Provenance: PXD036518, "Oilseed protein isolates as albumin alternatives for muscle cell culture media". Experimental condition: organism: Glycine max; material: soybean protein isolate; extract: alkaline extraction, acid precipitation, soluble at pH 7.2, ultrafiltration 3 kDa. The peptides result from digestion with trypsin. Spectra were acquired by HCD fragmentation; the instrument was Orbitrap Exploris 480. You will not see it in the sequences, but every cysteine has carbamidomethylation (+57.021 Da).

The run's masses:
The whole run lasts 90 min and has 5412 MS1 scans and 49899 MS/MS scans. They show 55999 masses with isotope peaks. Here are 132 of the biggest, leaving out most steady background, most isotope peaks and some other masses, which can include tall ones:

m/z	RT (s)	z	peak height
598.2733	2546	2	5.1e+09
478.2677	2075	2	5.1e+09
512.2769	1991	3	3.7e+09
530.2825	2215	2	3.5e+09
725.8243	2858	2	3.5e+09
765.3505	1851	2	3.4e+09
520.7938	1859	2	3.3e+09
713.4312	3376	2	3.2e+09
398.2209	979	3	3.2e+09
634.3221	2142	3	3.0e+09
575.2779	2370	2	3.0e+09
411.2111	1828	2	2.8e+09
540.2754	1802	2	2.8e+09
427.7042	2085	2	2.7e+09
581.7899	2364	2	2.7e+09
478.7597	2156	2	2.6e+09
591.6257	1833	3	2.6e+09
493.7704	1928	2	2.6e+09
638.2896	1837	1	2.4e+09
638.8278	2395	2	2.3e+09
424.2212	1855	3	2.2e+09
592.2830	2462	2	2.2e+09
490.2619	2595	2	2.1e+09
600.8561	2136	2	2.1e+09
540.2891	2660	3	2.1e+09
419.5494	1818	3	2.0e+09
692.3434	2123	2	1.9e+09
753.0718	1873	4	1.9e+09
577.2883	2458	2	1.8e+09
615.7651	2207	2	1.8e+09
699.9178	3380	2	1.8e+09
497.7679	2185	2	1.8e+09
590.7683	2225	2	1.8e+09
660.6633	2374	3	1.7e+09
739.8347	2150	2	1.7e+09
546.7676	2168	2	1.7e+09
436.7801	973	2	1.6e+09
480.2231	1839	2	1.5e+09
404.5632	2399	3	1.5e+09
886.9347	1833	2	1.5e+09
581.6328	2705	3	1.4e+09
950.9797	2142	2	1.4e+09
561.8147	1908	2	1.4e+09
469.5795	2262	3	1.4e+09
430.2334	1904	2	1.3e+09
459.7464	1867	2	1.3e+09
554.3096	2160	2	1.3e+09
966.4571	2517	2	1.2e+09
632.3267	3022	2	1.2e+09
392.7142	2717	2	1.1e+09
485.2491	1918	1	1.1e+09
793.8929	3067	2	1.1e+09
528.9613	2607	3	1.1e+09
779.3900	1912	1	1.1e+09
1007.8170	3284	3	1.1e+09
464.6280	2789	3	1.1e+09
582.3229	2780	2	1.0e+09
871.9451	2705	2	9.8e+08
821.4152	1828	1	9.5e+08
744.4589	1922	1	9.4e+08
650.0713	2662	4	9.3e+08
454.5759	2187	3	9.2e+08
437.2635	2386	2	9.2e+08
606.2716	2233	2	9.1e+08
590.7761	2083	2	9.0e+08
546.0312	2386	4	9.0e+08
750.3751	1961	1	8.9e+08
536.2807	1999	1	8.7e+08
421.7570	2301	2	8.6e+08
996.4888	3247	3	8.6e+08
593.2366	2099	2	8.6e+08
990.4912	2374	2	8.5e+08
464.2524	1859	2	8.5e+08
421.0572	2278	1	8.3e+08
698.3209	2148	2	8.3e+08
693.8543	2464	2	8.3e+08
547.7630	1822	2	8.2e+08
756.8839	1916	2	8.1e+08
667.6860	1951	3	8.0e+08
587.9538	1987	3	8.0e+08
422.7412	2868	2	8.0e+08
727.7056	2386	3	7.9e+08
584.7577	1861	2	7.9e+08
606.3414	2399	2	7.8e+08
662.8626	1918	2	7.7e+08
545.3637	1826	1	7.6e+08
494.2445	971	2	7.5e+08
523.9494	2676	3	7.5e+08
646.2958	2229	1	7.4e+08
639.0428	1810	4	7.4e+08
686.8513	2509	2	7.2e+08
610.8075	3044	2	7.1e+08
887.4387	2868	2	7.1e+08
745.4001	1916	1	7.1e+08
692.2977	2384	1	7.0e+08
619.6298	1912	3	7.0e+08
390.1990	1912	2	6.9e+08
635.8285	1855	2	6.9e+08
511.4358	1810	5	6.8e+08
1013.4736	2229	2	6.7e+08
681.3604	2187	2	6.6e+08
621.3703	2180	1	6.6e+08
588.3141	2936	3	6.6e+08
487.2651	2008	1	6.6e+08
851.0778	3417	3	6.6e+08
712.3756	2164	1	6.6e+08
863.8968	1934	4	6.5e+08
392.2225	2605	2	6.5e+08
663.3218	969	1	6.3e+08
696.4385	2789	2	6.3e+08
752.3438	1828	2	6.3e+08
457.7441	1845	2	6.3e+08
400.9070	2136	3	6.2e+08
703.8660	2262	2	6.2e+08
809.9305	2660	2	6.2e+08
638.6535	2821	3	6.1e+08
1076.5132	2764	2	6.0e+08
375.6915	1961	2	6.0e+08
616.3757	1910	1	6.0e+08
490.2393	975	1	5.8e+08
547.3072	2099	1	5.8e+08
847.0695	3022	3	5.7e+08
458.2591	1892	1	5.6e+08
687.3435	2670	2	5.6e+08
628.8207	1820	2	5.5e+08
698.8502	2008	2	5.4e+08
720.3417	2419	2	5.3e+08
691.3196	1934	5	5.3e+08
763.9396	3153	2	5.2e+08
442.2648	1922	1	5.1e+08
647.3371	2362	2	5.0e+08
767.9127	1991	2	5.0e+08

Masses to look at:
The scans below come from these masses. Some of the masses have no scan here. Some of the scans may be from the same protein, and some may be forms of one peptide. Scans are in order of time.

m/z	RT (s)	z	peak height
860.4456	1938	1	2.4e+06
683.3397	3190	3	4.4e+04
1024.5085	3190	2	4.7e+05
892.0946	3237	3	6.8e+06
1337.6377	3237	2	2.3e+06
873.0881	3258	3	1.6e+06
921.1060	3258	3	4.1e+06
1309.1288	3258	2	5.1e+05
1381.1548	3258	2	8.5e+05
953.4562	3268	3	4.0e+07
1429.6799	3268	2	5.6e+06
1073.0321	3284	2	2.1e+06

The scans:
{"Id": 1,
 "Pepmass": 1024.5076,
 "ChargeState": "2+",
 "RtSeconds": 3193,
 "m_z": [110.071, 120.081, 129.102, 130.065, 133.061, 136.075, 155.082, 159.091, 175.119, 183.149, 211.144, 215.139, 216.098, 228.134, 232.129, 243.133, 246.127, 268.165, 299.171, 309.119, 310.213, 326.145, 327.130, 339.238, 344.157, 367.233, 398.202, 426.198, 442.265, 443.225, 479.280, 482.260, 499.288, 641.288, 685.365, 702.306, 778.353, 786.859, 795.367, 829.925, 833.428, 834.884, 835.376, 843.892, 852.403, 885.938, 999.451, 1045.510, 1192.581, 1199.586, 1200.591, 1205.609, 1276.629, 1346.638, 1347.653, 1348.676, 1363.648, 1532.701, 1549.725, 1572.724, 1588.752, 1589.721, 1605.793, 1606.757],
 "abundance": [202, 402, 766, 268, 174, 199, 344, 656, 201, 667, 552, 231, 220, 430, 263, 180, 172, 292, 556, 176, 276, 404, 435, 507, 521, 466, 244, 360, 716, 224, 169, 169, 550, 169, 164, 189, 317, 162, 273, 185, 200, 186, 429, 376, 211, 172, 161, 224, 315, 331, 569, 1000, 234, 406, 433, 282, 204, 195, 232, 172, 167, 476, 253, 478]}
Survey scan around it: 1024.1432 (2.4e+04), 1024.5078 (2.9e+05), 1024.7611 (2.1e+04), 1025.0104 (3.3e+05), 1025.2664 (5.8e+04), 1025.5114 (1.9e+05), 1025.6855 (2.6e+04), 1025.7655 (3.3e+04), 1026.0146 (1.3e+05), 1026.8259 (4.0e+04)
Fragment matches: y(1) = 133.06, y(2) = 232.13, y(4) = 442.27, y(5) = 499.29, y(6) = 685.37, y(11) = 1276.63, y(14) = 1605.79, b(2) = 216.10, b(3) = 344.16, b(4) = 443.23, b(10) = 1192.58, b(12) = 1363.65, b(13) = 1549.73, b(14) = 1606.76, b(15)²⁺ = 852.40, y(5)-NH3 = 482.26, b(3)-H2O = 326.15, b(3)-NH3 = 327.13, b(4)-NH3 = 426.20, b(6)-H2O = 641.29, b(13)-NH3 = 1532.70, b(14)-H2O = 1588.75, b(14)-NH3 = 1589.72, b(14)-NH3²⁺ = 795.37, b(15)-NH3²⁺ = 843.89, internal GP = 155.08, internal PL-CO = 183.15, internal PL = 211.14, internal EL-CO = 215.14, internal QV = 228.13, internal EL = 243.13, internal GPL = 268.17, internal PLV = 310.21, internal GPLV = 367.23, imm(Y) = 136.08, imm(W) = 159.09
Best match: QSQVSELKYEGNWGPLVN
Est. probability: 0.99
Protein: Glycinin G4 (GY4, P02858)

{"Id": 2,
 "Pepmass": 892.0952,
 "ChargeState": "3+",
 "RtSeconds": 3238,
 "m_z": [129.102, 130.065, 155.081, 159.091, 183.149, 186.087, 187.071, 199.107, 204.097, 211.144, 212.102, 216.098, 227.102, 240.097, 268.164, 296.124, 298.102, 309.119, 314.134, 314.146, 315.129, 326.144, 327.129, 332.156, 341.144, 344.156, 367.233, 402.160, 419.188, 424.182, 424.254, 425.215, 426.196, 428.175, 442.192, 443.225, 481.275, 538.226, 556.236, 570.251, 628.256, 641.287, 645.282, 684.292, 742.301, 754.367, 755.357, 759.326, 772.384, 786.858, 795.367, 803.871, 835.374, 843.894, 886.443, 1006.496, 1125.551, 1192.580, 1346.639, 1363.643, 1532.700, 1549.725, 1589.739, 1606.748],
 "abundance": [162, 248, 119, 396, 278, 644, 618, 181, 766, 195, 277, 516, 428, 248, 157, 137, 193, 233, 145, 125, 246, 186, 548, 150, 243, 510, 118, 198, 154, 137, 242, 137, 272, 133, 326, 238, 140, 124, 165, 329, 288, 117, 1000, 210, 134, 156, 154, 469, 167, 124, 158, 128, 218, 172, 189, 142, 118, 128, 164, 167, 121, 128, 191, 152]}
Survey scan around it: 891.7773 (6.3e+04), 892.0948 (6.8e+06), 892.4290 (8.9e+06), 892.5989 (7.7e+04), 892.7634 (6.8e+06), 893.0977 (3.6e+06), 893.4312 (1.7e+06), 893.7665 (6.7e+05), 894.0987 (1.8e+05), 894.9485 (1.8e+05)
Against scan 1, the neutral mass is about 626.26 Da heavier. The peaks in common include that scan's b(2), b(3), b(4), b(10), b(12), b(13) and b(14). Moved by the same mass: that scan's y(1) to 759.33 (y(7) here), y(5) to 1125.55 (y(11) here).
Fragment matches: y(2) = 204.10, y(3) = 332.16, y(4) = 419.19, y(6) = 645.28, y(7) = 759.33, y(11) = 1125.55, b(2) = 216.10, b(3) = 344.16, b(4) = 443.23, b(7) = 772.38, b(10) = 1192.58, b(12) = 1363.64, b(13) = 1549.73, b(14) = 1606.75, b(14)²⁺ = 803.87, y(2)-H2O = 186.09, y(2)-NH3 = 187.07, y(3)-H2O = 314.15, y(3)-NH3 = 315.13, y(4)-NH3 = 402.16, y(6)-NH3 = 628.26, y(7)-NH3 = 742.30, b(3)-H2O = 326.14, b(3)-NH3 = 327.13, b(4)-H2O = 425.22, b(4)-NH3 = 426.20, b(6)-H2O = 641.29, b(7)-H2O = 754.37, b(7)-NH3 = 755.36, b(13)-NH3 = 1532.70, b(14)-NH3²⁺ = 795.37, b(15)-NH3²⁺ = 843.89, b(18)-H2O²⁺ = 1006.50, internal GP = 155.08, internal PL-CO = 183.15, internal PE-CO = 199.11, internal PL = 211.14, internal NP = 212.10, internal PE = 227.10, internal GPL = 268.16, internal PES-H2O = 296.12, internal PES = 314.13, internal NPE = 341.14, internal GPLV = 367.23, internal PLVN = 424.25, internal NPES = 428.18, internal PESQ = 442.19, internal PESQQ = 570.25, imm(W) = 159.09
Best match: QSQVSELKYEGNWGPLVNPESQQG
Est. probability: 0.99
Protein: Glycinin G4 (GY4, P02858)

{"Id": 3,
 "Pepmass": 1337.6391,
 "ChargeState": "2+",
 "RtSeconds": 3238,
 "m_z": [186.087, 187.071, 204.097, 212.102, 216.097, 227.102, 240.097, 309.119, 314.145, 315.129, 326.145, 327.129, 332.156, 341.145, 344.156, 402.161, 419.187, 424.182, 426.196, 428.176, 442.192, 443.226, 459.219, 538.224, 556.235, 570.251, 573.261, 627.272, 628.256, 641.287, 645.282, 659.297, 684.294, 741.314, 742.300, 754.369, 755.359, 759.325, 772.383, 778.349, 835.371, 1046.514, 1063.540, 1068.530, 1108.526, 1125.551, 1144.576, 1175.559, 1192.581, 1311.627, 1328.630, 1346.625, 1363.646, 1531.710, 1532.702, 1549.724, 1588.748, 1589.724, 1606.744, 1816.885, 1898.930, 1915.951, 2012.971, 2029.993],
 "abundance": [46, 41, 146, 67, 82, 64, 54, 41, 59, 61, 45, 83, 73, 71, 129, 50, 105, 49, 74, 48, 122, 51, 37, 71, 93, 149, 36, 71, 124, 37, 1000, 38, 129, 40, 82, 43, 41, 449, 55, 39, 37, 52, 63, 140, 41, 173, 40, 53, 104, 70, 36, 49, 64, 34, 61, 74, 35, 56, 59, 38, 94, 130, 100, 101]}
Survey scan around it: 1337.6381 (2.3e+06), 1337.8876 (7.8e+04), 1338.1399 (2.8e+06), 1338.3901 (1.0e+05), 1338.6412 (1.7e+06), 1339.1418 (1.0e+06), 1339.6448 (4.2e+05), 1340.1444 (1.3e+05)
The same neutral mass as scan 2, in a different charge state and at about the same time. The peaks in common include that scan's b(13), b(14), y(2), y(3), y(4), y(6), y(7) and y(11).
Fragment matches: y(2) = 204.10, y(3) = 332.16, y(4) = 419.19, y(6) = 645.28, y(7) = 759.33, y(10) = 1068.53, y(11) = 1125.55, y(12) = 1311.63, b(2) = 216.10, b(3) = 344.16, b(4) = 443.23, b(6) = 659.30, b(7) = 772.38, b(9) = 1063.54, b(10) = 1192.58, b(12) = 1363.65, b(13) = 1549.72, b(14) = 1606.74, b(16) = 1816.89, b(17) = 1915.95, b(18) = 2029.99, y(2)-H2O = 186.09, y(2)-NH3 = 187.07, y(3)-H2O = 314.15, y(3)-NH3 = 315.13, y(4)-NH3 = 402.16, y(6)-H2O = 627.27, y(6)-NH3 = 628.26, y(7)-H2O = 741.31, y(7)-NH3 = 742.30, y(11)-NH3 = 1108.53, b(3)-H2O = 326.15, b(3)-NH3 = 327.13, b(4)-NH3 = 426.20, b(6)-H2O = 641.29, b(7)-H2O = 754.37, b(7)-NH3 = 755.36, b(9)-NH3 = 1046.51, b(10)-NH3 = 1175.56, b(12)-NH3 = 1346.63, b(13)-H2O = 1531.71, b(13)-NH3 = 1532.70, b(14)-H2O = 1588.75, b(14)-NH3 = 1589.72, b(17)-NH3 = 1898.93, b(18)-NH3 = 2012.97, p-H2O²⁺ = 1328.63, internal NP = 212.10, internal PE = 227.10, internal NPE = 341.15, internal NPES = 428.18, internal PESQ = 442.19, internal PESQQ = 570.25
Best match: QSQVSELKYEGNWGPLVNPESQQG
Est. probability: 0.99
Protein: Glycinin G4 (GY4, P02858)

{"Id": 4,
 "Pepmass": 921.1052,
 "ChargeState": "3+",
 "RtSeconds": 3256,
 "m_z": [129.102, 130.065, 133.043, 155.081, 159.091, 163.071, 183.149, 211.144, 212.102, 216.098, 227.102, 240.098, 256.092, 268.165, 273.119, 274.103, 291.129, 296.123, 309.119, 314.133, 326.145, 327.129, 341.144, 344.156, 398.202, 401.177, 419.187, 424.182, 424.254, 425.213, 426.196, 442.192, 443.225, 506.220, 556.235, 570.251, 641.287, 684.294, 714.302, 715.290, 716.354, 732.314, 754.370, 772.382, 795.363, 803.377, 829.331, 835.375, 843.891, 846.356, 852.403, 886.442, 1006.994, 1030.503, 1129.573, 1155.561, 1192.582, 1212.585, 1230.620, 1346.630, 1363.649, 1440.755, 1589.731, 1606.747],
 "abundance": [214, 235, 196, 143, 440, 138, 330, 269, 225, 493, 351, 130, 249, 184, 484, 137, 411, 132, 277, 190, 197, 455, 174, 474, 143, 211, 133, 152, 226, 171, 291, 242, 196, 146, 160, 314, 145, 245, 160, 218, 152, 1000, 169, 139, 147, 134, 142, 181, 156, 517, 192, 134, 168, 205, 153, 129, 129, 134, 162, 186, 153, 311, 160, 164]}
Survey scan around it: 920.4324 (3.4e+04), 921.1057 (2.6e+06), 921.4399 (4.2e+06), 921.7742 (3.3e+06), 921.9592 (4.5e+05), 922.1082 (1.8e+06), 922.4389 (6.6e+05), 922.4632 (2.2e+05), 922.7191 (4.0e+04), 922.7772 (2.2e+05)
Against scan 2, the neutral mass is about 87.03 Da heavier. Shared peaks include that scan's b(2), b(3), b(4), b(7), b(10), b(12) and b(14). Moved by the same mass: that scan's y(2) to 291.13 (y(3) here), y(3) to 419.19 (y(4) here), y(4) to 506.22 (y(5) here), y(6) to 732.31 (y(7) here), y(7) to 846.36 (y(8) here).
Fragment matches: y(2) = 163.07, y(3) = 291.13, y(4) = 419.19, y(5) = 506.22, y(7) = 732.31, y(8) = 846.36, y(11) = 1155.56, y(12) = 1212.59, b(2) = 216.10, b(3) = 344.16, b(4) = 443.23, b(7) = 772.38, b(10) = 1192.58, b(12) = 1363.65, b(14) = 1606.75, b(15)²⁺ = 852.40, y(3)-H2O = 273.12, y(3)-NH3 = 274.10, y(4)-H2O = 401.18, y(7)-H2O = 714.30, y(7)-NH3 = 715.29, y(8)-NH3 = 829.33, b(3)-H2O = 326.15, b(3)-NH3 = 327.13, b(4)-H2O = 425.21, b(4)-NH3 = 426.20, b(6)-H2O = 641.29, b(7)-H2O = 754.37, b(12)-NH3 = 1346.63, b(14)-NH3 = 1589.73, b(14)-NH3²⁺ = 795.36, b(15)-NH3²⁺ = 843.89, b(18)-NH3²⁺ = 1006.99, internal GP = 155.08, internal PL-CO = 183.15, internal PL = 211.14, internal NP = 212.10, internal PE = 227.10, internal GPL = 268.17, internal PES-H2O = 296.12, internal PES = 314.13, internal NPE = 341.14, internal PLVN = 424.25, internal PESQ = 442.19, internal PESQQ = 570.25, imm(W) = 159.09
Best match: QSQVSELKYEGNWGPLVNPESQQGS
Est. probability: 0.99
Protein: Glycinin G4 (GY4, P02858)

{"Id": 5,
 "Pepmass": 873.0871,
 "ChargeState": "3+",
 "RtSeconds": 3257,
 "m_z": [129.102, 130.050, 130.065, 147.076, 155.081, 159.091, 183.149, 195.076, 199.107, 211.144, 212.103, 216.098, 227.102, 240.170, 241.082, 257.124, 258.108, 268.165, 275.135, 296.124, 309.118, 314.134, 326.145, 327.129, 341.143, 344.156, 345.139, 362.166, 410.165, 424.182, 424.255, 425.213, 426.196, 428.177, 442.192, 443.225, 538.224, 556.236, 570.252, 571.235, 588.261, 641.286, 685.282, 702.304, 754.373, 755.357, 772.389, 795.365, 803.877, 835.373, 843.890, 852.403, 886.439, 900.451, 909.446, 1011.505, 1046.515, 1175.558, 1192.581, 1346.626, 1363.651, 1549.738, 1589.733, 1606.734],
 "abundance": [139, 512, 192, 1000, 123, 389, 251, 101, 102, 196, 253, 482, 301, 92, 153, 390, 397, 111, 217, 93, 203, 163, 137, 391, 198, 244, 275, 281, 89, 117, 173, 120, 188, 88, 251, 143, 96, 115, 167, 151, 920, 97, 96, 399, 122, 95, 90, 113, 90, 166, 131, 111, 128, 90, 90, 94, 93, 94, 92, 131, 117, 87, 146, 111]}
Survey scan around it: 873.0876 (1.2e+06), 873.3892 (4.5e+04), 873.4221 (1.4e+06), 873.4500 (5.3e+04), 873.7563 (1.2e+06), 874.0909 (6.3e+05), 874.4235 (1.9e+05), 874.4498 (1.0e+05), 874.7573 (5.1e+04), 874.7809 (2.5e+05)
Compared with scan 3, this peptide measures about 57.02 Da lighter. Shared peaks include that scan's b(2), b(3), b(4), b(7), b(10), b(12), b(13) and b(14). Shifted by that mass: scan 3's y(2) to 147.08 (y(1) here), y(3) to 275.14 (y(2) here), y(4) to 362.17 (y(3) here), y(6) to 588.26 (y(5) here), y(7) to 702.30 (y(6) here).
Fragment matches: y(1) = 147.08, y(2) = 275.14, y(3) = 362.17, y(5) = 588.26, y(6) = 702.30, y(9) = 1011.51, b(2) = 216.10, b(3) = 344.16, b(4) = 443.23, b(7) = 772.39, b(10) = 1192.58, b(12) = 1363.65, b(13) = 1549.74, b(14) = 1606.73, b(14)²⁺ = 803.88, b(15)²⁺ = 852.40, y(1)-NH3 = 130.05, y(2)-H2O = 257.12, y(2)-NH3 = 258.11, y(3)-NH3 = 345.14, y(5)-H2O = 570.25, y(5)-NH3 = 571.24, y(6)-NH3 = 685.28, b(3)-H2O = 326.15, b(3)-NH3 = 327.13, b(4)-H2O = 425.21, b(4)-NH3 = 426.20, b(6)-H2O = 641.29, b(7)-H2O = 754.37, b(7)-NH3 = 755.36, b(9)-NH3 = 1046.52, b(10)-NH3 = 1175.56, b(12)-NH3 = 1346.63, b(14)-NH3 = 1589.73, b(14)-NH3²⁺ = 795.37, b(15)-NH3²⁺ = 843.89, internal GP = 155.08, internal PL-CO = 183.15, internal PE-CO = 199.11, internal PL = 211.14, internal NP = 212.10, internal PE = 227.10, internal GPL = 268.17, internal PES-H2O = 296.12, internal PES = 314.13, internal NPE = 341.14, internal PLVN = 424.26, internal NPES = 428.18, internal PESQ = 442.19, imm(W) = 159.09
Best match: QSQVSELKYEGNWGPLVNPESQQ
Est. probability: 0.99
Protein: Glycinin G4 (GY4, P02858)

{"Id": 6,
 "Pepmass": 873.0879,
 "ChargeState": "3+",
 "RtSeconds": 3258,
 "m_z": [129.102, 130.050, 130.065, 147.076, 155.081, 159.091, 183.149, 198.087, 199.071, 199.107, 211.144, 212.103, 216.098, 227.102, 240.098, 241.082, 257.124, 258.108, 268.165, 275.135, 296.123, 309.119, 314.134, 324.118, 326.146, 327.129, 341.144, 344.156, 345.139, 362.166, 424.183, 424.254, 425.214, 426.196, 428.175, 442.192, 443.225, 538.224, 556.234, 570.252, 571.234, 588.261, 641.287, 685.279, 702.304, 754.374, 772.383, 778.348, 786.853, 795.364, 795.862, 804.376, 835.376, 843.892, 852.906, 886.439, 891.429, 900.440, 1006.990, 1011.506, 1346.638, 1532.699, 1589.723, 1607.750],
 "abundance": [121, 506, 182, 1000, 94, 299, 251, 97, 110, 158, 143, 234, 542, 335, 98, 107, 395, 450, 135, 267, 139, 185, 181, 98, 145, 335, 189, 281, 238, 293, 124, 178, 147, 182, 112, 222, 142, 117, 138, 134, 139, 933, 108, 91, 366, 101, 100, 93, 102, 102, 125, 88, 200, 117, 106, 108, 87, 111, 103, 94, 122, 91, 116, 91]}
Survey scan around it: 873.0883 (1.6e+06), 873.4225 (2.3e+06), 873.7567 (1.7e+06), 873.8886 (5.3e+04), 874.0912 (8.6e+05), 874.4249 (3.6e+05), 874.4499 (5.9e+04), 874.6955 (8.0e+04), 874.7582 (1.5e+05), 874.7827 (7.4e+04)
Same precursor as scan 5 and at about the same time. The peaks in common include scan 5's b(4), b(7), y(1), y(2), y(3), y(5), y(6) and y(9).
Fragment matches: y(1) = 147.08, y(2) = 275.14, y(3) = 362.17, y(5) = 588.26, y(6) = 702.30, y(9) = 1011.51, b(2) = 216.10, b(3) = 344.16, b(4) = 443.23, b(7) = 772.38, y(1)-NH3 = 130.05, y(2)-H2O = 257.12, y(2)-NH3 = 258.11, y(3)-NH3 = 345.14, y(5)-H2O = 570.25, y(5)-NH3 = 571.23, y(6)-NH3 = 685.28, b(2)-H2O = 198.09, b(2)-NH3 = 199.07, b(3)-H2O = 326.15, b(3)-NH3 = 327.13, b(4)-H2O = 425.21, b(4)-NH3 = 426.20, b(6)-H2O = 641.29, b(7)-H2O = 754.37, b(13)-NH3 = 1532.70, b(14)-NH3 = 1589.72, b(14)-NH3²⁺ = 795.36, b(15)-NH3²⁺ = 843.89, b(16)-NH3²⁺ = 900.44, b(18)-NH3²⁺ = 1006.99, internal GP = 155.08, internal PL-CO = 183.15, internal PE-CO = 199.11, internal PL = 211.14, internal NP = 212.10, internal PE = 227.10, internal GPL = 268.17, internal PES-H2O = 296.12, internal PES = 314.13, internal NPE = 341.14, internal PLVN = 424.25, internal NPES = 428.18, internal PESQ = 442.19, imm(W) = 159.09, b(14)-NH3²⁺ M+1 = 795.86
Best match: QSQVSELKYEGNWGPLVNPESQQ
Est. probability: 0.90
Protein: Glycinin G4 (GY4, P02858)

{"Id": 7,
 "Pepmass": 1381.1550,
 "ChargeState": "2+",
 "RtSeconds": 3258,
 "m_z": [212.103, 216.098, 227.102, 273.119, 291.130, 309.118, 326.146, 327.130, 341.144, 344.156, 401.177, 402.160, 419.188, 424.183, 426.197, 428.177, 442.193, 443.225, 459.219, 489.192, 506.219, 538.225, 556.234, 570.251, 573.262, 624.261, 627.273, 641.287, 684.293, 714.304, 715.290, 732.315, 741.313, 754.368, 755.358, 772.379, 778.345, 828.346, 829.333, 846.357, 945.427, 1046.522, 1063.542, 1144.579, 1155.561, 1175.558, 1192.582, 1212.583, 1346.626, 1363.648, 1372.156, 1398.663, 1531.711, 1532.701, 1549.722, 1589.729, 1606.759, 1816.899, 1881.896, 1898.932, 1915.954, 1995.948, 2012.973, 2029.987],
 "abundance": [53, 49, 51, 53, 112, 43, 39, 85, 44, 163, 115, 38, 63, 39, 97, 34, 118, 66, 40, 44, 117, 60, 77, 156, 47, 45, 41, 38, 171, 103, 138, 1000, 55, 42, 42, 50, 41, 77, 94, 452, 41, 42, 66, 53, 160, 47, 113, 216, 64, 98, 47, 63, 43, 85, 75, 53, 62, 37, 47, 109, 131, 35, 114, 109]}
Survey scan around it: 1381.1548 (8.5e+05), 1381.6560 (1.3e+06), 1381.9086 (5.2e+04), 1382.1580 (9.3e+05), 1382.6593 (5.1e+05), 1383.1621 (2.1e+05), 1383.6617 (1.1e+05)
The same neutral mass as scan 4, in a different charge state and at about the same time. Recurring here: that scan's b(14), y(3), y(4), y(5), y(7), y(8), y(11) and y(12).
Fragment matches: y(3) = 291.13, y(4) = 419.19, y(5) = 506.22, y(7) = 732.32, y(8) = 846.36, y(9) = 945.43, y(11) = 1155.56, y(12) = 1212.58, y(13) = 1398.66, b(2) = 216.10, b(3) = 344.16, b(4) = 443.23, b(7) = 772.38, b(9) = 1063.54, b(10) = 1192.58, b(12) = 1363.65, b(13) = 1549.72, b(14) = 1606.76, b(16) = 1816.90, b(17) = 1915.95, b(18) = 2029.99, y(3)-H2O = 273.12, y(4)-H2O = 401.18, y(4)-NH3 = 402.16, y(5)-NH3 = 489.19, y(7)-H2O = 714.30, y(7)-NH3 = 715.29, y(8)-H2O = 828.35, y(8)-NH3 = 829.33, b(3)-H2O = 326.15, b(3)-NH3 = 327.13, b(4)-NH3 = 426.20, b(6)-H2O = 641.29, b(7)-H2O = 754.37, b(7)-NH3 = 755.36, b(9)-NH3 = 1046.52, b(10)-NH3 = 1175.56, b(12)-NH3 = 1346.63, b(13)-H2O = 1531.71, b(13)-NH3 = 1532.70, b(14)-NH3 = 1589.73, b(17)-NH3 = 1898.93, b(18)-NH3 = 2012.97, p-H2O²⁺ = 1372.16, internal NP = 212.10, internal PE = 227.10, internal NPE = 341.14, internal NPES = 428.18, internal PESQ = 442.19, internal PESQQ = 570.25, internal PESQQG = 627.27
Best match: QSQVSELKYEGNWGPLVNPESQQGS
Est. probability: 0.99
Protein: Glycinin G4 (GY4, P02858)

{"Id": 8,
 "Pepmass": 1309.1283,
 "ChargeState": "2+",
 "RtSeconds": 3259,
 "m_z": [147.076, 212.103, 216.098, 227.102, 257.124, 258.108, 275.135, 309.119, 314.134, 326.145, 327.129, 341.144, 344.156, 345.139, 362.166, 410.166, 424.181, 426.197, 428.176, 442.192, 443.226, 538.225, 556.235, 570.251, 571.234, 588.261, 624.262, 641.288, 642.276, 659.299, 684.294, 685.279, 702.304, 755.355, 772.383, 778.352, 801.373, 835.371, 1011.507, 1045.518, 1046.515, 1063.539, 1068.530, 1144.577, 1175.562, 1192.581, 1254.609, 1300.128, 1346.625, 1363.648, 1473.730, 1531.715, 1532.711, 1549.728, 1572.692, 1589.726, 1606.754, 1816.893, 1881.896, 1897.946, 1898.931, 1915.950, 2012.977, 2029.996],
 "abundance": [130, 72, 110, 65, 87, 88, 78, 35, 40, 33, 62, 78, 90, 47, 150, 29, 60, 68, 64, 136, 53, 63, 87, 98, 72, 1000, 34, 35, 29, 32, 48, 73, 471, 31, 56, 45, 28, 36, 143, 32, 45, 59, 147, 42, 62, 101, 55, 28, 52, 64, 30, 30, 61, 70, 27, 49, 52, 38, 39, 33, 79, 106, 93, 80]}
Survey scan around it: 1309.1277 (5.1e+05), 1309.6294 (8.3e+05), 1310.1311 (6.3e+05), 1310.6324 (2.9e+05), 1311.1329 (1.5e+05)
The same neutral mass as scan 6, at another charge and at about the same time. The peaks in common include that scan's b(4), b(7), y(1), y(2), y(3), y(5), y(6) and y(9).
Fragment matches: y(1) = 147.08, y(2) = 275.14, y(3) = 362.17, y(5) = 588.26, y(6) = 702.30, y(7) = 801.37, y(9) = 1011.51, y(10) = 1068.53, y(11) = 1254.61, b(2) = 216.10, b(3) = 344.16, b(4) = 443.23, b(6) = 659.30, b(7) = 772.38, b(9) = 1063.54, b(10) = 1192.58, b(12) = 1363.65, b(13) = 1549.73, b(14) = 1606.75, b(16) = 1816.89, b(17) = 1915.95, b(18) = 2030.00, y(2)-H2O = 257.12, y(2)-NH3 = 258.11, y(3)-NH3 = 345.14, y(5)-H2O = 570.25, y(5)-NH3 = 571.23, y(6)-H2O = 684.29, y(6)-NH3 = 685.28, b(3)-H2O = 326.15, b(3)-NH3 = 327.13, b(4)-NH3 = 426.20, b(6)-H2O = 641.29, b(6)-NH3 = 642.28, b(7)-NH3 = 755.36, b(9)-NH3 = 1046.52, b(10)-NH3 = 1175.56, b(12)-NH3 = 1346.63, b(13)-H2O = 1531.72, b(13)-NH3 = 1532.71, b(14)-NH3 = 1589.73, b(17)-H2O = 1897.95, b(17)-NH3 = 1898.93, b(18)-NH3 = 2012.98, p-H2O²⁺ = 1300.13, internal NP = 212.10, internal PE = 227.10, internal PES = 314.13, internal NPE = 341.14, internal NPES = 428.18, internal PESQ = 442.19
Best match: QSQVSELKYEGNWGPLVNPESQQ
Est. probability: 0.99
Protein: Glycinin G4 (GY4, P02858)

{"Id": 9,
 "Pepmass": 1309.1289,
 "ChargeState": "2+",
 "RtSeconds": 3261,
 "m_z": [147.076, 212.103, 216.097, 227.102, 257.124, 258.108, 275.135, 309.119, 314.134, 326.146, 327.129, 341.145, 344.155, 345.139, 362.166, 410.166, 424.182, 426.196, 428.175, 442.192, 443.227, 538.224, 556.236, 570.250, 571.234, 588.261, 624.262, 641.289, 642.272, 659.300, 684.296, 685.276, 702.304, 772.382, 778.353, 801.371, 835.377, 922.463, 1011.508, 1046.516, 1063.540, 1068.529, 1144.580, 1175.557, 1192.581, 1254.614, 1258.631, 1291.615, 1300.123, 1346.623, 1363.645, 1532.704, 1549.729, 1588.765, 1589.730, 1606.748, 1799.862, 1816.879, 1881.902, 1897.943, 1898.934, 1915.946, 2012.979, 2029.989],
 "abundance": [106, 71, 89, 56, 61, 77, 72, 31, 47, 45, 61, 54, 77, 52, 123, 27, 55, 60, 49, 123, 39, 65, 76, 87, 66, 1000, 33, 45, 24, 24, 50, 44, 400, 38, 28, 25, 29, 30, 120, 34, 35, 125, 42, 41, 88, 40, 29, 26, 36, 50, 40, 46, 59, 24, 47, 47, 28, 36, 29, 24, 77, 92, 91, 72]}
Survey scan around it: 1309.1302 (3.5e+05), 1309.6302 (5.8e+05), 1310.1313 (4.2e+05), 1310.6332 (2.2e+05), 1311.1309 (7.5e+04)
The same precursor as scan 8 and at about the same time. Recurring here: that scan's y(2), y(3), y(5), y(6), y(7), y(9), y(10) and y(11).
Fragment matches: y(1) = 147.08, y(2) = 275.14, y(3) = 362.17, y(5) = 588.26, y(6) = 702.30, y(7) = 801.37, y(9) = 1011.51, y(10) = 1068.53, y(11) = 1254.61, b(2) = 216.10, b(3) = 344.16, b(4) = 443.23, b(6) = 659.30, b(7) = 772.38, b(9) = 1063.54, b(10) = 1192.58, b(12) = 1363.65, b(13) = 1549.73, b(14) = 1606.75, b(16) = 1816.88, b(17) = 1915.95, b(18) = 2029.99, y(2)-H2O = 257.12, y(2)-NH3 = 258.11, y(3)-NH3 = 345.14, y(5)-H2O = 570.25, y(5)-NH3 = 571.23, y(6)-H2O = 684.30, y(6)-NH3 = 685.28, b(3)-H2O = 326.15, b(3)-NH3 = 327.13, b(4)-NH3 = 426.20, b(6)-H2O = 641.29, b(6)-NH3 = 642.27, b(9)-NH3 = 1046.52, b(10)-NH3 = 1175.56, b(12)-NH3 = 1346.62, b(13)-NH3 = 1532.70, b(14)-NH3 = 1589.73, b(16)-NH3 = 1799.86, b(17)-H2O = 1897.94, b(17)-NH3 = 1898.93, b(18)-NH3 = 2012.98, p-H2O²⁺ = 1300.12, internal NP = 212.10, internal PE = 227.10, internal PES = 314.13, internal NPE = 341.15, internal NPES = 428.18, internal PESQ = 442.19
Best match: QSQVSELKYEGNWGPLVNPESQQ
Est. probability: 0.99
Protein: Glycinin G4 (GY4, P02858)

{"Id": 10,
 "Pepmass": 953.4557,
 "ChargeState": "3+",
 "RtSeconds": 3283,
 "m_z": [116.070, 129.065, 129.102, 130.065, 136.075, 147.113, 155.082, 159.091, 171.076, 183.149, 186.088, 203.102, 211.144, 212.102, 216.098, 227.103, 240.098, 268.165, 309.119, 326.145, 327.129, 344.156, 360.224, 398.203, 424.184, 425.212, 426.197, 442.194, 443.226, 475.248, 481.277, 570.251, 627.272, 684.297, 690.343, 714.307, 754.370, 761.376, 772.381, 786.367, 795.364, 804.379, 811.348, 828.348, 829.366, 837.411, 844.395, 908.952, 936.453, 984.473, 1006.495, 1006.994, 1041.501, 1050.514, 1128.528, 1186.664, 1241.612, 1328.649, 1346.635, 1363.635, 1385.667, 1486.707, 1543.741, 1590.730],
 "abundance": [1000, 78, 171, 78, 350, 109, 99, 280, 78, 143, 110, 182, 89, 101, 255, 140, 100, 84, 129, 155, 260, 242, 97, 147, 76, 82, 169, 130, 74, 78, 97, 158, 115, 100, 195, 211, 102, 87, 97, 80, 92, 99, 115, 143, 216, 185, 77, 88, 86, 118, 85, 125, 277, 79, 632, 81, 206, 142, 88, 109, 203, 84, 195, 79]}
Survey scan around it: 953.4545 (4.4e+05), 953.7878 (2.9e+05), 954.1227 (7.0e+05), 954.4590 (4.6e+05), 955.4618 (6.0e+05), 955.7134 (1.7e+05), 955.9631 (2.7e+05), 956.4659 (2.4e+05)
Relative to scan 7, the neutral mass is about 97.05 Da heavier. Recurring here: that scan's b(2), b(3), b(4), b(7) and b(12). Shifted by that mass: scan 7's y(7) to 829.37 (y(8) here).
Fragment matches: y(1) = 116.07, y(2) = 203.10, y(8) = 829.37, b(2) = 216.10, b(3) = 344.16, b(4) = 443.23, b(7) = 772.38, b(12) = 1363.64, b(16)²⁺ = 908.95, y(7)-H2O = 714.31, b(3)-H2O = 326.15, b(3)-NH3 = 327.13, b(4)-H2O = 425.21, b(4)-NH3 = 426.20, b(7)-H2O = 754.37, b(14)-NH3²⁺ = 795.36, b(18)-H2O²⁺ = 1006.50, b(18)-NH3²⁺ = 1006.99, internal GP = 155.08, internal PL-CO = 183.15, internal QG = 186.09, internal PL = 211.14, internal NP = 212.10, internal PE = 227.10, internal GPL = 268.17, internal PESQ = 442.19, internal PESQQ = 570.25, internal PESQQG = 627.27, imm(Y) = 136.08, imm(W) = 159.09
Best match: QSQVSELKYEGNWGPLVNPESQQGSP
Est. probability: 0.90
Protein: Glycinin G4 (GY4, P02858)

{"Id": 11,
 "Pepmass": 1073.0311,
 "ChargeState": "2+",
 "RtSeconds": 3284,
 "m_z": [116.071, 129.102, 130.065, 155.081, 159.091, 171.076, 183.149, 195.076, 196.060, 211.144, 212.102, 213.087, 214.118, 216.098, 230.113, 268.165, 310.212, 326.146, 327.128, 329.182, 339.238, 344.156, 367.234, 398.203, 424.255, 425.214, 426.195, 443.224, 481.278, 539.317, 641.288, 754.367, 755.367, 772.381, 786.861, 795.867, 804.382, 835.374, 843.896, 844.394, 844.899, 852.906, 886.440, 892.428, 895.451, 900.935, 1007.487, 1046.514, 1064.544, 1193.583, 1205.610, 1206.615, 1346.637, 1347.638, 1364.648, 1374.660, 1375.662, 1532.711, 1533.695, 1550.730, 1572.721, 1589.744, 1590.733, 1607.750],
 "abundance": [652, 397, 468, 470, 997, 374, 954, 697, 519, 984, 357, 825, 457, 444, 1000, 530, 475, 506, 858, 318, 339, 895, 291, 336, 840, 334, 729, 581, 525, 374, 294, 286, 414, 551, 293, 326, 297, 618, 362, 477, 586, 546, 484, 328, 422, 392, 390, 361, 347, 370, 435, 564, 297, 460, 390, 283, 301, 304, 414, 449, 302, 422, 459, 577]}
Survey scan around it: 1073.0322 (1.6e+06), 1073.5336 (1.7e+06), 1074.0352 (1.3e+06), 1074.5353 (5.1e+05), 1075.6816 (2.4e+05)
Relative to scan 1, this peptide measures about 97.05 Da heavier. Shared peaks include scan 1's b(2), b(3) and b(4). Shifted by that mass: scan 1's y(1) to 230.11 (y(2) here), y(2) to 329.18 (y(3) here), y(4) to 539.32 (y(5) here).
Fragment matches: y(1) = 116.07, y(2) = 230.11, y(3) = 329.18, y(5) = 539.32, b(2) = 216.10, b(3) = 344.16, b(4) = 443.22, b(7) = 772.38, y(2)-H2O = 212.10, y(2)-NH3 = 213.09, y(4)-H2O = 424.26, b(3)-H2O = 326.15, b(3)-NH3 = 327.13, b(4)-H2O = 425.21, b(4)-NH3 = 426.20, b(6)-H2O = 641.29, b(7)-H2O = 754.37, b(9)-NH3 = 1046.51, b(13)-NH3 = 1532.71, b(15)-NH3²⁺ = 843.90, internal GPL = 268.17, internal PLV = 310.21, internal GPLV = 367.23, imm(W) = 159.09, b(15)-NH3²⁺ M+1 = 844.39, b(15)-NH3²⁺ M+2 = 844.90
Best match: QSQVSELKYEGNWGPLVNP
Est. probability: 0.90
Protein: Glycinin G4 (GY4, P02858)

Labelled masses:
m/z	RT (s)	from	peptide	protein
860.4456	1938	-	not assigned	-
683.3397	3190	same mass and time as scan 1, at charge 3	QSQVSELKYEGNWGPLVN	GY4
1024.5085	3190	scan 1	QSQVSELKYEGNWGPLVN	GY4
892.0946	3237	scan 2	QSQVSELKYEGNWGPLVNPESQQG	GY4
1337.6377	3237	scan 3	QSQVSELKYEGNWGPLVNPESQQG	GY4
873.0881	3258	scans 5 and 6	QSQVSELKYEGNWGPLVNPESQQ	GY4
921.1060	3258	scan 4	QSQVSELKYEGNWGPLVNPESQQGS	GY4
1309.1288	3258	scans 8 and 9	QSQVSELKYEGNWGPLVNPESQQ	GY4
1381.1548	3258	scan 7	QSQVSELKYEGNWGPLVNPESQQGS	GY4
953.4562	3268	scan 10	QSQVSELKYEGNWGPLVNPESQQGSP	GY4
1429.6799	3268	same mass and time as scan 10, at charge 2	QSQVSELKYEGNWGPLVNPESQQGSP	GY4
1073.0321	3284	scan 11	QSQVSELKYEGNWGPLVNP	GY4

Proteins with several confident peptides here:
- Scans 1, 2, 3, 4, 5, 6, 7, 8, 9, 10 and 11: 6 peptides of Glycinin G4 (GY4, P02858). These scans cover residues 533-558 of its 563 residues.